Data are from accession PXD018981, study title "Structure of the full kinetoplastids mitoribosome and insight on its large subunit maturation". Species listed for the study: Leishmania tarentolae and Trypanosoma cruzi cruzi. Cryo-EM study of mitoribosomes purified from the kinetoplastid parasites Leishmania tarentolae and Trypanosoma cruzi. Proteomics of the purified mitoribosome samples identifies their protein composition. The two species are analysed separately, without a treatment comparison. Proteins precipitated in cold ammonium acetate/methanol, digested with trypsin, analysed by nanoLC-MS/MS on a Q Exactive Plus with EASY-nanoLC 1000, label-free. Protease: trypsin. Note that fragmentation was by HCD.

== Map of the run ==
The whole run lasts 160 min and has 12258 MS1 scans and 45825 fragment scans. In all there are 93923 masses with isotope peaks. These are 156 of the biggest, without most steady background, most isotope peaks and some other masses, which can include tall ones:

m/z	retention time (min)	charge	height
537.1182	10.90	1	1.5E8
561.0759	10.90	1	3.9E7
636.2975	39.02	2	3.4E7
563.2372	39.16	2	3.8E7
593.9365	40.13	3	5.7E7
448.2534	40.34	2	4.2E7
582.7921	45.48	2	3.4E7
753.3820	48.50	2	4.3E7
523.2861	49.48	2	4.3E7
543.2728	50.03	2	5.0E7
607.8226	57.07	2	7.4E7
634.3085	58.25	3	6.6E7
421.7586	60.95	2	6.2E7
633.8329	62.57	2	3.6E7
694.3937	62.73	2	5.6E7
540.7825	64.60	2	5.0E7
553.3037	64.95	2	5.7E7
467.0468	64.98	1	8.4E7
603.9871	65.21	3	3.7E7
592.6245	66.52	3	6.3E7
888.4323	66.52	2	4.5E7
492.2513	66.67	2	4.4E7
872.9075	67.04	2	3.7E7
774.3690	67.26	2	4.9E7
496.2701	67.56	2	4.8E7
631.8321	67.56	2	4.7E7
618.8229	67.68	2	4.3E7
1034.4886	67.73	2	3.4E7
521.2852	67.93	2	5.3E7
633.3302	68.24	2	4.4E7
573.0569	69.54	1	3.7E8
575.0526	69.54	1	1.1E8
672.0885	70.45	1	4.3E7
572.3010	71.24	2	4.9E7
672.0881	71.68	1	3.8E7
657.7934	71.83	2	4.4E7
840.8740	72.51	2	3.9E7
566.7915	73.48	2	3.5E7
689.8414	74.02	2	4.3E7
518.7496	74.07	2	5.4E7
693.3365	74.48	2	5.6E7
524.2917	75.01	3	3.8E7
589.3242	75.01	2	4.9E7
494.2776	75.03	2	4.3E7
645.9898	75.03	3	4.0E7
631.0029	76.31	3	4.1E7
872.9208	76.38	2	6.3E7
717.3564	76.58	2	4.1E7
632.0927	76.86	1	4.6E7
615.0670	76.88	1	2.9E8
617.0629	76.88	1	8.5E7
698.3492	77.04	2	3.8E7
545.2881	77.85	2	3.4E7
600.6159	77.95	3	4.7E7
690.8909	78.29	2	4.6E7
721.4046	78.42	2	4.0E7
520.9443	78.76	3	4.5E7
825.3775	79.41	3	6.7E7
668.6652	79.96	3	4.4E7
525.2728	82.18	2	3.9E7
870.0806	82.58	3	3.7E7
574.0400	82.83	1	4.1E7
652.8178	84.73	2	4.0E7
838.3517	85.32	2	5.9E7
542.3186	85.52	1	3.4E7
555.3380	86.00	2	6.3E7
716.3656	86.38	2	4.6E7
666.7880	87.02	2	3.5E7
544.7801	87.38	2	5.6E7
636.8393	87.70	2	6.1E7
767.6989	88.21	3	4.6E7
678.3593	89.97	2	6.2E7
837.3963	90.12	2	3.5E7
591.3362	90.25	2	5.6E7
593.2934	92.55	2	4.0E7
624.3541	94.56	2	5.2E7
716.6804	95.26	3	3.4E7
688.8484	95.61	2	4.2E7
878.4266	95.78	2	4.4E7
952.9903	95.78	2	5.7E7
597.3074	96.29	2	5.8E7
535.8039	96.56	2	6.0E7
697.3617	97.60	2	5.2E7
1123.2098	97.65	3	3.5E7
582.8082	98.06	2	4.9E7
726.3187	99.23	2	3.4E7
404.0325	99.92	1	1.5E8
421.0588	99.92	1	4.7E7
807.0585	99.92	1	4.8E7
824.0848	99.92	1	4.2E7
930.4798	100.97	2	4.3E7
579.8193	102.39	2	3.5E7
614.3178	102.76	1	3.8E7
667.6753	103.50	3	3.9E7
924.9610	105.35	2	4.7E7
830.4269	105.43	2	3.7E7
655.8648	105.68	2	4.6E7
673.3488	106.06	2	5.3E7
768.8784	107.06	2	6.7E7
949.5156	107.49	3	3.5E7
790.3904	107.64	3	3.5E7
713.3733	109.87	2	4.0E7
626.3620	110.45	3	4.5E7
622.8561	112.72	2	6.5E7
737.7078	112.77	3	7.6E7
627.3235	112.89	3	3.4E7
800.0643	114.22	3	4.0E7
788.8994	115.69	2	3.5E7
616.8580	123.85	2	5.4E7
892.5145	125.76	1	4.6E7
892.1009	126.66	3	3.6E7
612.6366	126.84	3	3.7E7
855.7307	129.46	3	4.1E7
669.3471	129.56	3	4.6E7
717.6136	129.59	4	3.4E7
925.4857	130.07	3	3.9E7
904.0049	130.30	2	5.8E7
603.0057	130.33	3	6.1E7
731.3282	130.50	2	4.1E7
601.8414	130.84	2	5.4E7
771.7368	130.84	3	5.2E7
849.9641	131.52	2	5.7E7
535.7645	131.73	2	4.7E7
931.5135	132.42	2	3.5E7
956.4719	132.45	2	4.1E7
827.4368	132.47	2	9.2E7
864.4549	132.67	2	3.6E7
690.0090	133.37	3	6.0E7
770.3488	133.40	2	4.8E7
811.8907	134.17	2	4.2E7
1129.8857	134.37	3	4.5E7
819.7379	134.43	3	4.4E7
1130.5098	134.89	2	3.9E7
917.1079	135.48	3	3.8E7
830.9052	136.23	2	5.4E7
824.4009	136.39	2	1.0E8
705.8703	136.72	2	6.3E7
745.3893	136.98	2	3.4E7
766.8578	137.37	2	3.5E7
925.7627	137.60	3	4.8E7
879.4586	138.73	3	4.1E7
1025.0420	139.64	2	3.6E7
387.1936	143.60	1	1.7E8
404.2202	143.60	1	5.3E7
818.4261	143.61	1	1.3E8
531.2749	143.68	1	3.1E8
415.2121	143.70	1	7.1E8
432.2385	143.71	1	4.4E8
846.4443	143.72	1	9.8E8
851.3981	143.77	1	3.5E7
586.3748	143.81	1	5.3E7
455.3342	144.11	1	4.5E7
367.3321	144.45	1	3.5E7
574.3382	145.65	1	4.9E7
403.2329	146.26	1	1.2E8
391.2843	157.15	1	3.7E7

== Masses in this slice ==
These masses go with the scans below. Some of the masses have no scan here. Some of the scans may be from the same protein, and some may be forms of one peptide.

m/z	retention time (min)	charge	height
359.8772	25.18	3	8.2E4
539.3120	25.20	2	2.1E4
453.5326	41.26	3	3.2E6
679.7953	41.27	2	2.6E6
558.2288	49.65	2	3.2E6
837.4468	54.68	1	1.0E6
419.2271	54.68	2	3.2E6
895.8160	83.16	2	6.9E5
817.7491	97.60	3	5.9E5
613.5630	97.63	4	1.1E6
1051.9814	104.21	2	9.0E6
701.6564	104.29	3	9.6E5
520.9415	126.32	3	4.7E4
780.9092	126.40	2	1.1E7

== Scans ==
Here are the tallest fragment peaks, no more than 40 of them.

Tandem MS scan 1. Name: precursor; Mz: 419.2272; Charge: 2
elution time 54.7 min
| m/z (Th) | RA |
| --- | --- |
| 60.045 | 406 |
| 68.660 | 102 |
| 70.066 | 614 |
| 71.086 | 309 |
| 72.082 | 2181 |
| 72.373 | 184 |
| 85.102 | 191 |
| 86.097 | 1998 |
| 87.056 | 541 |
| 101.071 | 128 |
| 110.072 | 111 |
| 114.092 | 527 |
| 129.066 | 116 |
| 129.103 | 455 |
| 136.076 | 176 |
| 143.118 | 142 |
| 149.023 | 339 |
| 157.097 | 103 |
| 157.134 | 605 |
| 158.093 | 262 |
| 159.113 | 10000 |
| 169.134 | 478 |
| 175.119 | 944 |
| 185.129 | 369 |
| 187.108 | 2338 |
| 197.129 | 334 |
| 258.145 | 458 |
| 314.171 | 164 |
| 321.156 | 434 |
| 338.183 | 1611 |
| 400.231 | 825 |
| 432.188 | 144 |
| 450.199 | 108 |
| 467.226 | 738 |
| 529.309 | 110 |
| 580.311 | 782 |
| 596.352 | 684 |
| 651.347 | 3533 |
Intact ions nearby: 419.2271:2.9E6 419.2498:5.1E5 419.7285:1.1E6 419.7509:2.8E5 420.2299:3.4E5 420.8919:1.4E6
Match: SVALEYR 0.98
Protein: Uncharacterized protein (LtaPh_2800100, A0A640KJM6)
Assignments:
60.05 a1
72.08 Imm-V
86.10 Imm-L/I
136.08 Imm-Y
157.13 int(AL-CO)
158.09 y1-NH3
159.11 a2
175.12 y1
185.13 int(AL)
187.11 b2
258.15 b3
314.17 int(ALE)
321.16 y2-NH3
338.18 y2
450.20 y3-NH3
467.23 y3
580.31 y4
651.35 y5

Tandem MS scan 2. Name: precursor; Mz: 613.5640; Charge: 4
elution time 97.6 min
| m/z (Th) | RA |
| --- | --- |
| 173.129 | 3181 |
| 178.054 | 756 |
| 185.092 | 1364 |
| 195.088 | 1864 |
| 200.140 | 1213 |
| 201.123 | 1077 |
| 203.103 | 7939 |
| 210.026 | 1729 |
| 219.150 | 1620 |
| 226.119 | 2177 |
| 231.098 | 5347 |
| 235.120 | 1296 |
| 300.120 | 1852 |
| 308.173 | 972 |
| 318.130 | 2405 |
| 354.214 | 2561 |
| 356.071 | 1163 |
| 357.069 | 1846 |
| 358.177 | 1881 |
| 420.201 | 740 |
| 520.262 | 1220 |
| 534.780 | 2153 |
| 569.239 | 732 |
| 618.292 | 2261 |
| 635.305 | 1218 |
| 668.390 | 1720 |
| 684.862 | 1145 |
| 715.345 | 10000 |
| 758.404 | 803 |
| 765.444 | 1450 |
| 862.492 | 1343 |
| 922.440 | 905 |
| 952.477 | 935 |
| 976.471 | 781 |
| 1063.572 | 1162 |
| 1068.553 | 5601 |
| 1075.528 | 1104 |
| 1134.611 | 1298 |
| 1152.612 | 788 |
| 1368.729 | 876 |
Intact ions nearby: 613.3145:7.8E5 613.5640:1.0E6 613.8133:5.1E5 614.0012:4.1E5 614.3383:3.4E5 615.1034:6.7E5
Match: TESIGHFGFVHGIPGAKPPNMEK via the M+1 peak 0.90
Protein: Uncharacterized protein (LtaPh_2800100, A0A640KJM6)
Assignments:
173.13 int(SI-CO)
195.09 int(GH)
200.14 int(AK)
201.12 int(SI)
203.10 a2
226.12 int(PGA)
231.10 b2
300.12 b3-H2O
308.17 int(IGH)
318.13 b3
354.21 int(PGAK)
358.18 y6 2+
534.78 y10 2+
569.24 int(PPNME)
618.29 y5
635.31 b12 2+
715.35 y6
1068.55 y10
1075.53 b10

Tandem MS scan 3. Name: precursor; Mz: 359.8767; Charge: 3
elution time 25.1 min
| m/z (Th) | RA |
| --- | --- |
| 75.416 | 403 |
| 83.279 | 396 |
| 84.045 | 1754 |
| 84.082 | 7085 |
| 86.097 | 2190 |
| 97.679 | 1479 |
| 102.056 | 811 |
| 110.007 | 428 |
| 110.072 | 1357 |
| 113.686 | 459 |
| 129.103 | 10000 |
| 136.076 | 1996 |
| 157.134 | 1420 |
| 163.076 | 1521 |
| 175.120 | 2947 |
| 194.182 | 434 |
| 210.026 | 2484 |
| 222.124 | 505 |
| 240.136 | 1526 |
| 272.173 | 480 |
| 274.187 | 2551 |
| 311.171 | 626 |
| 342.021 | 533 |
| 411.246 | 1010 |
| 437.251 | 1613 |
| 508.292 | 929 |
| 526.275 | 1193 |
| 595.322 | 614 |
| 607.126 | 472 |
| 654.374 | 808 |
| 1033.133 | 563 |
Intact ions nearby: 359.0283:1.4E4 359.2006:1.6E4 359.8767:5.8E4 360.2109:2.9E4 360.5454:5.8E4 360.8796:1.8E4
Match: [Gln->pyro-Glu]-QKALKDHVR 0.99
Protein: Uncharacterized protein (LtaPh_2800100, A0A640KJM6)
Assignments:
84.05 a1
84.08 Imm-K-NH3
86.10 Imm-L/I
110.07 Imm-H
175.12 y1
222.12 b2-H2O
240.14 b2
274.19 y2
311.17 b3
411.25 y3
526.28 y4
654.37 y5

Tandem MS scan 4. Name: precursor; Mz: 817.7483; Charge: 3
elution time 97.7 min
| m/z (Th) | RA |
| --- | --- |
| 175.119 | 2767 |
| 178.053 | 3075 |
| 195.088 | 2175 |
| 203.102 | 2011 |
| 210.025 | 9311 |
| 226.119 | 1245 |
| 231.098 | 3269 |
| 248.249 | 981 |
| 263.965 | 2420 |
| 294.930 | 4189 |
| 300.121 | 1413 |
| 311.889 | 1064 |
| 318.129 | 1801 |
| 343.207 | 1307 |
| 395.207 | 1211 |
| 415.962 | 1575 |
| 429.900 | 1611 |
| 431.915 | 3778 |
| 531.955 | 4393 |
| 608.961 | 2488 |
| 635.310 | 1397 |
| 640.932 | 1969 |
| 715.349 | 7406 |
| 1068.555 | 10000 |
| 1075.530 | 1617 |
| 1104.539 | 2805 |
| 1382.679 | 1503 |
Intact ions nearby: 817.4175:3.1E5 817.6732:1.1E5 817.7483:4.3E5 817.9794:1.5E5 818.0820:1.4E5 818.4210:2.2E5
Match: TESIGHFGFVHGIPGAKPPNMEK via the M+1 peak 0.90
Protein: Uncharacterized protein (LtaPh_2800100, A0A640KJM6)
Assignments:
203.10 a2
226.12 int(PGA)
231.10 b2
300.12 b3-H2O
318.13 b3
395.21 int(SIGH)
635.31 b12 2+
715.35 y6
1068.56 y10
1075.53 b10
1382.68 b13

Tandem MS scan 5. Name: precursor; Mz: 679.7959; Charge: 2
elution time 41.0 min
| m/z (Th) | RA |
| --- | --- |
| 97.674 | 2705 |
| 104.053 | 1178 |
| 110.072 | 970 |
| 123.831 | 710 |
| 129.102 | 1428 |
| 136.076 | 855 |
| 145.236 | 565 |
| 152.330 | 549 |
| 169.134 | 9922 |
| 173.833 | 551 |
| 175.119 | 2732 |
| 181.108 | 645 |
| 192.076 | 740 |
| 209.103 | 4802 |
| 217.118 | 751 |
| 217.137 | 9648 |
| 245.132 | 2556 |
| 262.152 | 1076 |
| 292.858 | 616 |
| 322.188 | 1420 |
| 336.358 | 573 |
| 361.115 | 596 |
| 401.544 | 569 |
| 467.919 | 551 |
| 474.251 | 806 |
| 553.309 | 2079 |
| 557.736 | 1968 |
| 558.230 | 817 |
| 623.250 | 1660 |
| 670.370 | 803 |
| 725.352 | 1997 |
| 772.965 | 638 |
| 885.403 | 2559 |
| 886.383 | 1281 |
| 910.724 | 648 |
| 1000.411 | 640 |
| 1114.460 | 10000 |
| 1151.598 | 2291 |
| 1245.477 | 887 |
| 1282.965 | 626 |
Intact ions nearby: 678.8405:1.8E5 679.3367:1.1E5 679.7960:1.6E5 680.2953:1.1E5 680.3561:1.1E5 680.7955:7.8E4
Match: LMGGDC[Carbamidomethyl]GDYKSR 0.99
Protein: Uncharacterized protein (LtaPh_2800100, A0A640KJM6)
Assignments:
104.05 Imm-M
136.08 Imm-Y
175.12 y1
217.14 a2
245.13 b2
262.15 y2
361.12 int(MGGD)
553.31 y4
557.74 y10 2+
623.25 y11 2+
725.35 y6
885.40 y7
1000.41 y8
1114.46 y10
1245.48 y11

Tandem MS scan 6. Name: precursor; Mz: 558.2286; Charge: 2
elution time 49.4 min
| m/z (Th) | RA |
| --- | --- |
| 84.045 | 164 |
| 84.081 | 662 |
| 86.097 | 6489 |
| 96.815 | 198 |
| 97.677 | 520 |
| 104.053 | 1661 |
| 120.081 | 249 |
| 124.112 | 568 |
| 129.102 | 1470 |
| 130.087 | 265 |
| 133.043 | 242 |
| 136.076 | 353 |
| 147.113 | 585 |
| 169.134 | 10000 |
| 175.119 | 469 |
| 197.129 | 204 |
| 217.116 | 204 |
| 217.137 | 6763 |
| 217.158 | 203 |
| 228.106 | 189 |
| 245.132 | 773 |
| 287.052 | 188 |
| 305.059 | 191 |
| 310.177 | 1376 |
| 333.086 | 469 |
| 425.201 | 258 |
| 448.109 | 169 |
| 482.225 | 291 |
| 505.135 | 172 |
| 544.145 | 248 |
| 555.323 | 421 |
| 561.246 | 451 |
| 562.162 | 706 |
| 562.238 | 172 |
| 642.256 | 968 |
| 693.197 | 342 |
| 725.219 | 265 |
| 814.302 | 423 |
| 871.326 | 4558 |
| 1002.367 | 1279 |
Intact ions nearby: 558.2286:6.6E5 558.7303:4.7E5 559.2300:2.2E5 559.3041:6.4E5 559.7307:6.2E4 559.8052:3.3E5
Against scan 5, the neutral mass is about 243.13 Da lighter. Recurring here: that scan's b2. Shifted by that mass: scan 5's y4 to 310.18 (y2 here), y6 to 482.23 (y4 here), y7 to 642.26 (y5 here), y10 to 871.33 (y8 here).
Match: LMGGDC[Carbamidomethyl]GDYK 0.99
Protein: Uncharacterized protein (LtaPh_2800100, A0A640KJM6)
Assignments:
84.08 Imm-K-NH3
86.10 Imm-L/I
104.05 Imm-M
129.10 y1-H2O
130.09 y1-NH3
133.04 Imm-C(cam)
136.08 Imm-Y
147.11 y1
217.14 a2
245.13 b2
310.18 y2
333.09 int(GDC[Carbamidomethyl])
425.20 y3
482.23 y4
642.26 y5
814.30 y7
871.33 y8
1002.37 y9

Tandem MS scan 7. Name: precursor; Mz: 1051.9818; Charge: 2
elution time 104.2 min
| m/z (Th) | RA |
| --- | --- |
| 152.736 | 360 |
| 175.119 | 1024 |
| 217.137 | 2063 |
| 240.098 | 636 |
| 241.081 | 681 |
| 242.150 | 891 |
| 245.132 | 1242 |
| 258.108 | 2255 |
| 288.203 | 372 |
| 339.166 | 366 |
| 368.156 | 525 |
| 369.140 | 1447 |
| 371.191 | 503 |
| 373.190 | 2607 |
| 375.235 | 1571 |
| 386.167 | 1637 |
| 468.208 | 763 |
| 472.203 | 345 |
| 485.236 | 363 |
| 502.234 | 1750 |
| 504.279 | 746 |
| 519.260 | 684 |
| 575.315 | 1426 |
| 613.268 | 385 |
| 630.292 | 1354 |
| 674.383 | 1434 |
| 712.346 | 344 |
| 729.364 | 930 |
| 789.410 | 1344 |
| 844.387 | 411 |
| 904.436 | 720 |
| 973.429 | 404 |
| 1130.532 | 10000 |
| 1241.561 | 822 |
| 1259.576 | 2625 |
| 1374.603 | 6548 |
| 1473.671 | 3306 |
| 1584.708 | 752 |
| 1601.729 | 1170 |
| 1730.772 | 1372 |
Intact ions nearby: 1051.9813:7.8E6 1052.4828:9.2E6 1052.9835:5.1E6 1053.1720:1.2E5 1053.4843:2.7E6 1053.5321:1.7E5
Match: MLQEQVDEPEDDVAESIR 0.99
Protein: Uncharacterized protein (LtaPh_2800100, A0A640KJM6)
Assignments:
175.12 y1
217.14 a2
240.10 int(QE-H2O)
242.15 int(LQ)
245.13 b2
258.11 int(QE)
288.20 y2
368.16 int(QEQ-H2O)
371.19 int(LQE)
373.19 b3
375.24 y3
386.17 int(QEQ)
472.20 int(EQVD)
485.24 int(QEQV)
502.23 b4
504.28 y4
575.32 y5
613.27 b5-NH3
630.29 b5
674.38 y6
729.36 b6
789.41 y7
844.39 b7
904.44 y8
973.43 b8
1130.53 y10
1241.56 y11-H2O
1259.58 y11
1374.60 y12
1473.67 y13
1584.71 y14-NH3
1601.73 y14
1730.77 y15

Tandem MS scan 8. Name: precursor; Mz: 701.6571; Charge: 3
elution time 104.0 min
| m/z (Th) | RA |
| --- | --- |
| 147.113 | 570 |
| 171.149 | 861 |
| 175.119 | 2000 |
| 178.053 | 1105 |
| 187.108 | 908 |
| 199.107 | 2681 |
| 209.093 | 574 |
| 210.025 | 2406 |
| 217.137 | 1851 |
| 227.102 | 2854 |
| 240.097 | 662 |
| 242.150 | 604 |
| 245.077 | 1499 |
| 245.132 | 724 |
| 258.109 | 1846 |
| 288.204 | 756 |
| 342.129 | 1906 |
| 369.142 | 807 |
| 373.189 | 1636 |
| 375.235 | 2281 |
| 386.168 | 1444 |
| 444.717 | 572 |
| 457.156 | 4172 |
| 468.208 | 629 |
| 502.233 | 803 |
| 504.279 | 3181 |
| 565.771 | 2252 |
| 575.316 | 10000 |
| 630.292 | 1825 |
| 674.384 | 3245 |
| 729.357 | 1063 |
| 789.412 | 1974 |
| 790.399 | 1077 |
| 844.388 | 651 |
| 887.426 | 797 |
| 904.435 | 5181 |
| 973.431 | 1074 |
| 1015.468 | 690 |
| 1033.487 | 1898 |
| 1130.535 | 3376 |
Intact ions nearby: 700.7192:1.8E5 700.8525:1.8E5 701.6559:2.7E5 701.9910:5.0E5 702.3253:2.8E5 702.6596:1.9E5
Same neutral mass as scan 7, at another charge and at about the same time. Shared peaks include that scan's y2, y3, y4, y5, y6, y7, y8 and y10.
Match: MLQEQVDEPEDDVAESIR 0.99
Protein: Uncharacterized protein (LtaPh_2800100, A0A640KJM6)
Assignments:
175.12 y1
199.11 int(EP-CO)
209.09 int(EP-H2O)
217.14 a2
227.10 int(EP)
240.10 int(QE-H2O)
242.15 int(LQ)
245.08 int(DE)
245.13 b2
258.11 int(QE)
288.20 y2
342.13 int(DEP)
373.19 b3
375.24 y3
386.17 int(QEQ)
457.16 int(PEDD)
502.23 b4
504.28 y4
565.77 y10 2+
575.32 y5
630.29 b5
674.38 y6
729.36 b6
789.41 y7
844.39 b7
904.44 y8
973.43 b8
1015.47 y9-H2O
1033.49 y9
1130.54 y10

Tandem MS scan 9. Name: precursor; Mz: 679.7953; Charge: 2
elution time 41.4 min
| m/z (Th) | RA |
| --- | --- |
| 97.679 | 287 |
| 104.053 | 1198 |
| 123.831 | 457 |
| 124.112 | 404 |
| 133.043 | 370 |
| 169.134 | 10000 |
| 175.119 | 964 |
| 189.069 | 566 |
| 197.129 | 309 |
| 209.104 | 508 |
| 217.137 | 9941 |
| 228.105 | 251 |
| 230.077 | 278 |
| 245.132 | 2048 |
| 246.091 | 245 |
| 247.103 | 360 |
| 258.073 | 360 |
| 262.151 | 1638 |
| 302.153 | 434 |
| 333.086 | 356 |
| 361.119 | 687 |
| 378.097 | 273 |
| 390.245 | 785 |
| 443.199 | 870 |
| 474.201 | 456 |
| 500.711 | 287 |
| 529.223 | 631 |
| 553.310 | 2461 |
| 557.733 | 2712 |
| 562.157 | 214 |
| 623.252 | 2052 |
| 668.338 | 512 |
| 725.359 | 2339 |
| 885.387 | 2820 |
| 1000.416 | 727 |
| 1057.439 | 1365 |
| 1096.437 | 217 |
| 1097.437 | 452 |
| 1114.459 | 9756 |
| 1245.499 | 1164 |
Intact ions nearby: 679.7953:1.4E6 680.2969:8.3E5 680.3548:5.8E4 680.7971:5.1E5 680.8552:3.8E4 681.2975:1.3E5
The same precursor as scan 5 and at about the same time. Shared peaks include scan 5's y4, y6, y7, y8, y10, y10 2+, y11 and y11 2+.
Match: LMGGDC[Carbamidomethyl]GDYKSR 0.99
Protein: Uncharacterized protein (LtaPh_2800100, A0A640KJM6)
Assignments:
104.05 Imm-M
133.04 Imm-C(cam)
175.12 y1
189.07 int(MG)
217.14 a2
230.08 int(GGD)
245.13 b2
246.09 int(MGG)
262.15 y2
302.15 b3
333.09 int(GDC[Carbamidomethyl])
361.12 int(MGGD)
390.25 y3
443.20 y7 2+
474.20 b5
500.71 y8 2+
529.22 y9 2+
553.31 y4
557.73 y10 2+
623.25 y11 2+
668.34 y5
725.36 y6
885.39 y7
1000.42 y8
1057.44 y9
1097.44 b10
1114.46 y10
1245.50 y11

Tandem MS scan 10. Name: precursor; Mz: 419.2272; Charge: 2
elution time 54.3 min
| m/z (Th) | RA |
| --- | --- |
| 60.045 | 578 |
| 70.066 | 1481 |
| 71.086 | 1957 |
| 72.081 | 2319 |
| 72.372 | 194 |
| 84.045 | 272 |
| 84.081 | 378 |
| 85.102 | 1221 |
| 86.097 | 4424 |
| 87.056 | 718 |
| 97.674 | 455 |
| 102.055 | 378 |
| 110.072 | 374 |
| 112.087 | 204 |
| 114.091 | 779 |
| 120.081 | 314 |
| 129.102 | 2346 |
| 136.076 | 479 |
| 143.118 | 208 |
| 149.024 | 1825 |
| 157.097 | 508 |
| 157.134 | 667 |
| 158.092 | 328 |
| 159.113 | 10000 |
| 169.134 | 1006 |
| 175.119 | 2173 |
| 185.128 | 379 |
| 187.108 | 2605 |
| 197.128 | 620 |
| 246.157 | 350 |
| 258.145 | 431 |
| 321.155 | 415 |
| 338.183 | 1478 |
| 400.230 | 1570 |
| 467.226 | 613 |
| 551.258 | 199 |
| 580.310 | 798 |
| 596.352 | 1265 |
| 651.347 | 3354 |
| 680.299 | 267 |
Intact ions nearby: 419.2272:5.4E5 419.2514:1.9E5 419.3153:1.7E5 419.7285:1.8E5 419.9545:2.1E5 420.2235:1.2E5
Same precursor as scan 1 and at about the same time. Shared peaks include scan 1's b2, b3, y1, y2, y3, y4 and y5.
Match: SVALEYR 0.98
Protein: Uncharacterized protein (LtaPh_2800100, A0A640KJM6)
Assignments:
60.05 a1
72.08 Imm-V
84.05 Imm-E-H2O
86.10 Imm-L/I
102.06 Imm-E
112.09 Imm-R-NH3
136.08 Imm-Y
157.13 int(AL-CO)
158.09 y1-NH3
159.11 a2
175.12 y1
185.13 int(AL)
187.11 b2
258.15 b3
321.16 y2-NH3
338.18 y2
467.23 y3
580.31 y4
651.35 y5

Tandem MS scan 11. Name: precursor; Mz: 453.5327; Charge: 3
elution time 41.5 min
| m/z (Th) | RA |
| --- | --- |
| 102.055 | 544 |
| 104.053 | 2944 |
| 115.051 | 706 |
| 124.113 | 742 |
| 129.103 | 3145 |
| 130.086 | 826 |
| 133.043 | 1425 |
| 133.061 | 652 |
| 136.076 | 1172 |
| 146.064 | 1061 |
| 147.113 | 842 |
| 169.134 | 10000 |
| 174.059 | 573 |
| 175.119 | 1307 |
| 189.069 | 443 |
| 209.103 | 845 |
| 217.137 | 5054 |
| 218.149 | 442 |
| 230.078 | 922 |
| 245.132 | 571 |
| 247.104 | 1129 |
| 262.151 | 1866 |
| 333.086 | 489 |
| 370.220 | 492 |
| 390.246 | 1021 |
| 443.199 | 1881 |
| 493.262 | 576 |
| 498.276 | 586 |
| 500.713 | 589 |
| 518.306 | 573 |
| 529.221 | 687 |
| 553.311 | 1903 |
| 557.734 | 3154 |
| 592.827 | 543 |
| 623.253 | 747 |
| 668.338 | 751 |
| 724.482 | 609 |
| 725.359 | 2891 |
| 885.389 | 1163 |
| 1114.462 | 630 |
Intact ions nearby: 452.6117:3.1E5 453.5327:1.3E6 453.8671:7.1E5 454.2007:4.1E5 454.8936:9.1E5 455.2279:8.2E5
The same neutral mass as scan 9, in a different charge state and at about the same time. Recurring here: scan 9's y6, y7, y7 2+, y8 2+, y9 2+, y10, y10 2+ and y11 2+.
Match: LMGGDC[Carbamidomethyl]GDYKSR 0.99
Protein: Uncharacterized protein (LtaPh_2800100, A0A640KJM6)
Assignments:
104.05 Imm-M
115.05 int(GG)
133.04 Imm-C(cam)
136.08 Imm-Y
175.12 y1
189.07 int(MG)
217.14 a2
230.08 int(GGD)
245.13 b2
262.15 y2
333.09 int(GDC[Carbamidomethyl])
390.25 y3
443.20 y7 2+
500.71 y8 2+
529.22 y9 2+
553.31 y4
557.73 y10 2+
623.25 y11 2+
668.34 y5
725.36 y6
885.39 y7
1114.46 y10

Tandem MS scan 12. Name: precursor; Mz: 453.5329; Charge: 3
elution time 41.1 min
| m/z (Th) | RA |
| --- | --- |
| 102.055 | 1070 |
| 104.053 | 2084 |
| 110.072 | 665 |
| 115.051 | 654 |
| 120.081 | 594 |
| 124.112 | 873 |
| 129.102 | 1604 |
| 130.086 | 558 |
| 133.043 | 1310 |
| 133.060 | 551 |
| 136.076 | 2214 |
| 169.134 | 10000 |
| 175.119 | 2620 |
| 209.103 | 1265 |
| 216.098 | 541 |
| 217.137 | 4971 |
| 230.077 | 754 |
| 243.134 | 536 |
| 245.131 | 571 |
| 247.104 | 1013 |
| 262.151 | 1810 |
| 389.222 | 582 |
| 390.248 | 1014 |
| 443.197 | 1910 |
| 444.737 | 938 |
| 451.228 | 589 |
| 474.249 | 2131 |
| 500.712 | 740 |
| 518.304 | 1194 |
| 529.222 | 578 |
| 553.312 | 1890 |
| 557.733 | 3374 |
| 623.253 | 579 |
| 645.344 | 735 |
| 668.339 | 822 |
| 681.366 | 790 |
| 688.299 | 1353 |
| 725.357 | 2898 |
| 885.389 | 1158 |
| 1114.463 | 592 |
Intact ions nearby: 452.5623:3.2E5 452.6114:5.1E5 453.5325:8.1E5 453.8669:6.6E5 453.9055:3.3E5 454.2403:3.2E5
The same neutral mass as scan 5, at another charge and at about the same time. The peaks in common include scan 5's y1, y2, y4, y6, y7, y10, y10 2+ and y11 2+.
Match: LMGGDC[Carbamidomethyl]GDYKSR 0.99
Protein: Uncharacterized protein (LtaPh_2800100, A0A640KJM6)
Assignments:
104.05 Imm-M
115.05 int(GG)
133.04 Imm-C(cam)
136.08 Imm-Y
175.12 y1
217.14 a2
230.08 int(GGD)
245.13 b2
262.15 y2
390.25 y3
443.20 y7 2+
500.71 y8 2+
529.22 y9 2+
553.31 y4
557.73 y10 2+
623.25 y11 2+
668.34 y5
725.36 y6
885.39 y7
1114.46 y10

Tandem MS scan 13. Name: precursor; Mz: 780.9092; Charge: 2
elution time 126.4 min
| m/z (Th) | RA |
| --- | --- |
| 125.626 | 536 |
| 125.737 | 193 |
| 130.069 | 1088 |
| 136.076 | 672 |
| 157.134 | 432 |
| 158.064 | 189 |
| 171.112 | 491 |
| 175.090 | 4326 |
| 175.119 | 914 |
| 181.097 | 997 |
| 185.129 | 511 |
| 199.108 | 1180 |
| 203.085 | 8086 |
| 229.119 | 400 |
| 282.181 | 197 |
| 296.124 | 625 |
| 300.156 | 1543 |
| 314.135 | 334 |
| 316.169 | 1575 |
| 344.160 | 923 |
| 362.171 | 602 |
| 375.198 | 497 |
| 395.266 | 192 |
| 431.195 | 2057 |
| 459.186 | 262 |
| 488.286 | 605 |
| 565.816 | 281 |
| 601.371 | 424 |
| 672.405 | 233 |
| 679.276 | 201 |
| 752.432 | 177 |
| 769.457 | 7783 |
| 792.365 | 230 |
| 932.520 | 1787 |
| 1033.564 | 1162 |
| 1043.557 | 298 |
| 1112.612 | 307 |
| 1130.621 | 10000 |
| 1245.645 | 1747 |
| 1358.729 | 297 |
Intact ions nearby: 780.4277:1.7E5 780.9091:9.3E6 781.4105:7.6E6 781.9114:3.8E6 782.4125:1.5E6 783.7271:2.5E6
Match: MALDPTYPAILAER 0.99
Protein: Uncharacterized protein (LtaPh_2800100, A0A640KJM6)
Assignments:
136.08 Imm-Y
157.13 int(AL-CO)
171.11 int(PT-CO)
175.09 a2
175.12 y1
181.10 int(PT-H2O)
185.13 int(AL)
199.11 int(PT)
203.09 b2
229.12 int(LD)
282.18 int(PAI)
296.12 int(DPT-H2O)
300.16 int(ALD)
314.14 int(DPT)
316.17 b3
344.16 int(PTY-H2O)
362.17 int(PTY)
375.20 y3
395.27 int(PAIL)
431.20 b4
488.29 y4
565.82 y10 2+
601.37 y5
672.41 y6
752.43 y7-NH3
769.46 y7
792.37 b7
932.52 y8
1033.56 y9
1112.61 y10-H2O
1130.62 y10
1245.65 y11
1358.73 y12

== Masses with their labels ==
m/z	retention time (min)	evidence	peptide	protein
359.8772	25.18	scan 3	[Gln->pyro-Glu]-QKALKDHVR	Uncharacterized protein (A0A640KJM6)
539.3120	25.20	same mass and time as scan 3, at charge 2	[Gln->pyro-Glu]-QKALKDHVR	Uncharacterized protein (A0A640KJM6)
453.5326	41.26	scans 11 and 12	LMGGDC[Carbamidomethyl]GDYKSR	Uncharacterized protein (A0A640KJM6)
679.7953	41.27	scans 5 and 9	LMGGDC[Carbamidomethyl]GDYKSR	Uncharacterized protein (A0A640KJM6)
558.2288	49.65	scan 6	LMGGDC[Carbamidomethyl]GDYK	Uncharacterized protein (A0A640KJM6)
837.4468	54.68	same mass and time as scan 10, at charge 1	SVALEYR	Uncharacterized protein (A0A640KJM6)
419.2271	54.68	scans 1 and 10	SVALEYR	Uncharacterized protein (A0A640KJM6)
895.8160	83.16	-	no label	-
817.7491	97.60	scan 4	TESIGHFGFVHGIPGAKPPNMEK via the M+1 peak	Uncharacterized protein (A0A640KJM6)
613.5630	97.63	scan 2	TESIGHFGFVHGIPGAKPPNMEK via the M+1 peak	Uncharacterized protein (A0A640KJM6)
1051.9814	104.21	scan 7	MLQEQVDEPEDDVAESIR	Uncharacterized protein (A0A640KJM6)
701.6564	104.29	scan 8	MLQEQVDEPEDDVAESIR	Uncharacterized protein (A0A640KJM6)
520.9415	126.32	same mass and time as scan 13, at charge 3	MALDPTYPAILAER	Uncharacterized protein (A0A640KJM6)
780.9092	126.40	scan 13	MALDPTYPAILAER	Uncharacterized protein (A0A640KJM6)

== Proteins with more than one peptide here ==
- Scans 1, 2, 3, 4, 5, 6, 7, 8, 9, 10, 11, 12 and 13: 7 peptides of Uncharacterized protein (LtaPh_2800100, A0A640KJM6). These scans cover residues 423-445, 456-476, 480-511 and 529-535 of its 550 residues.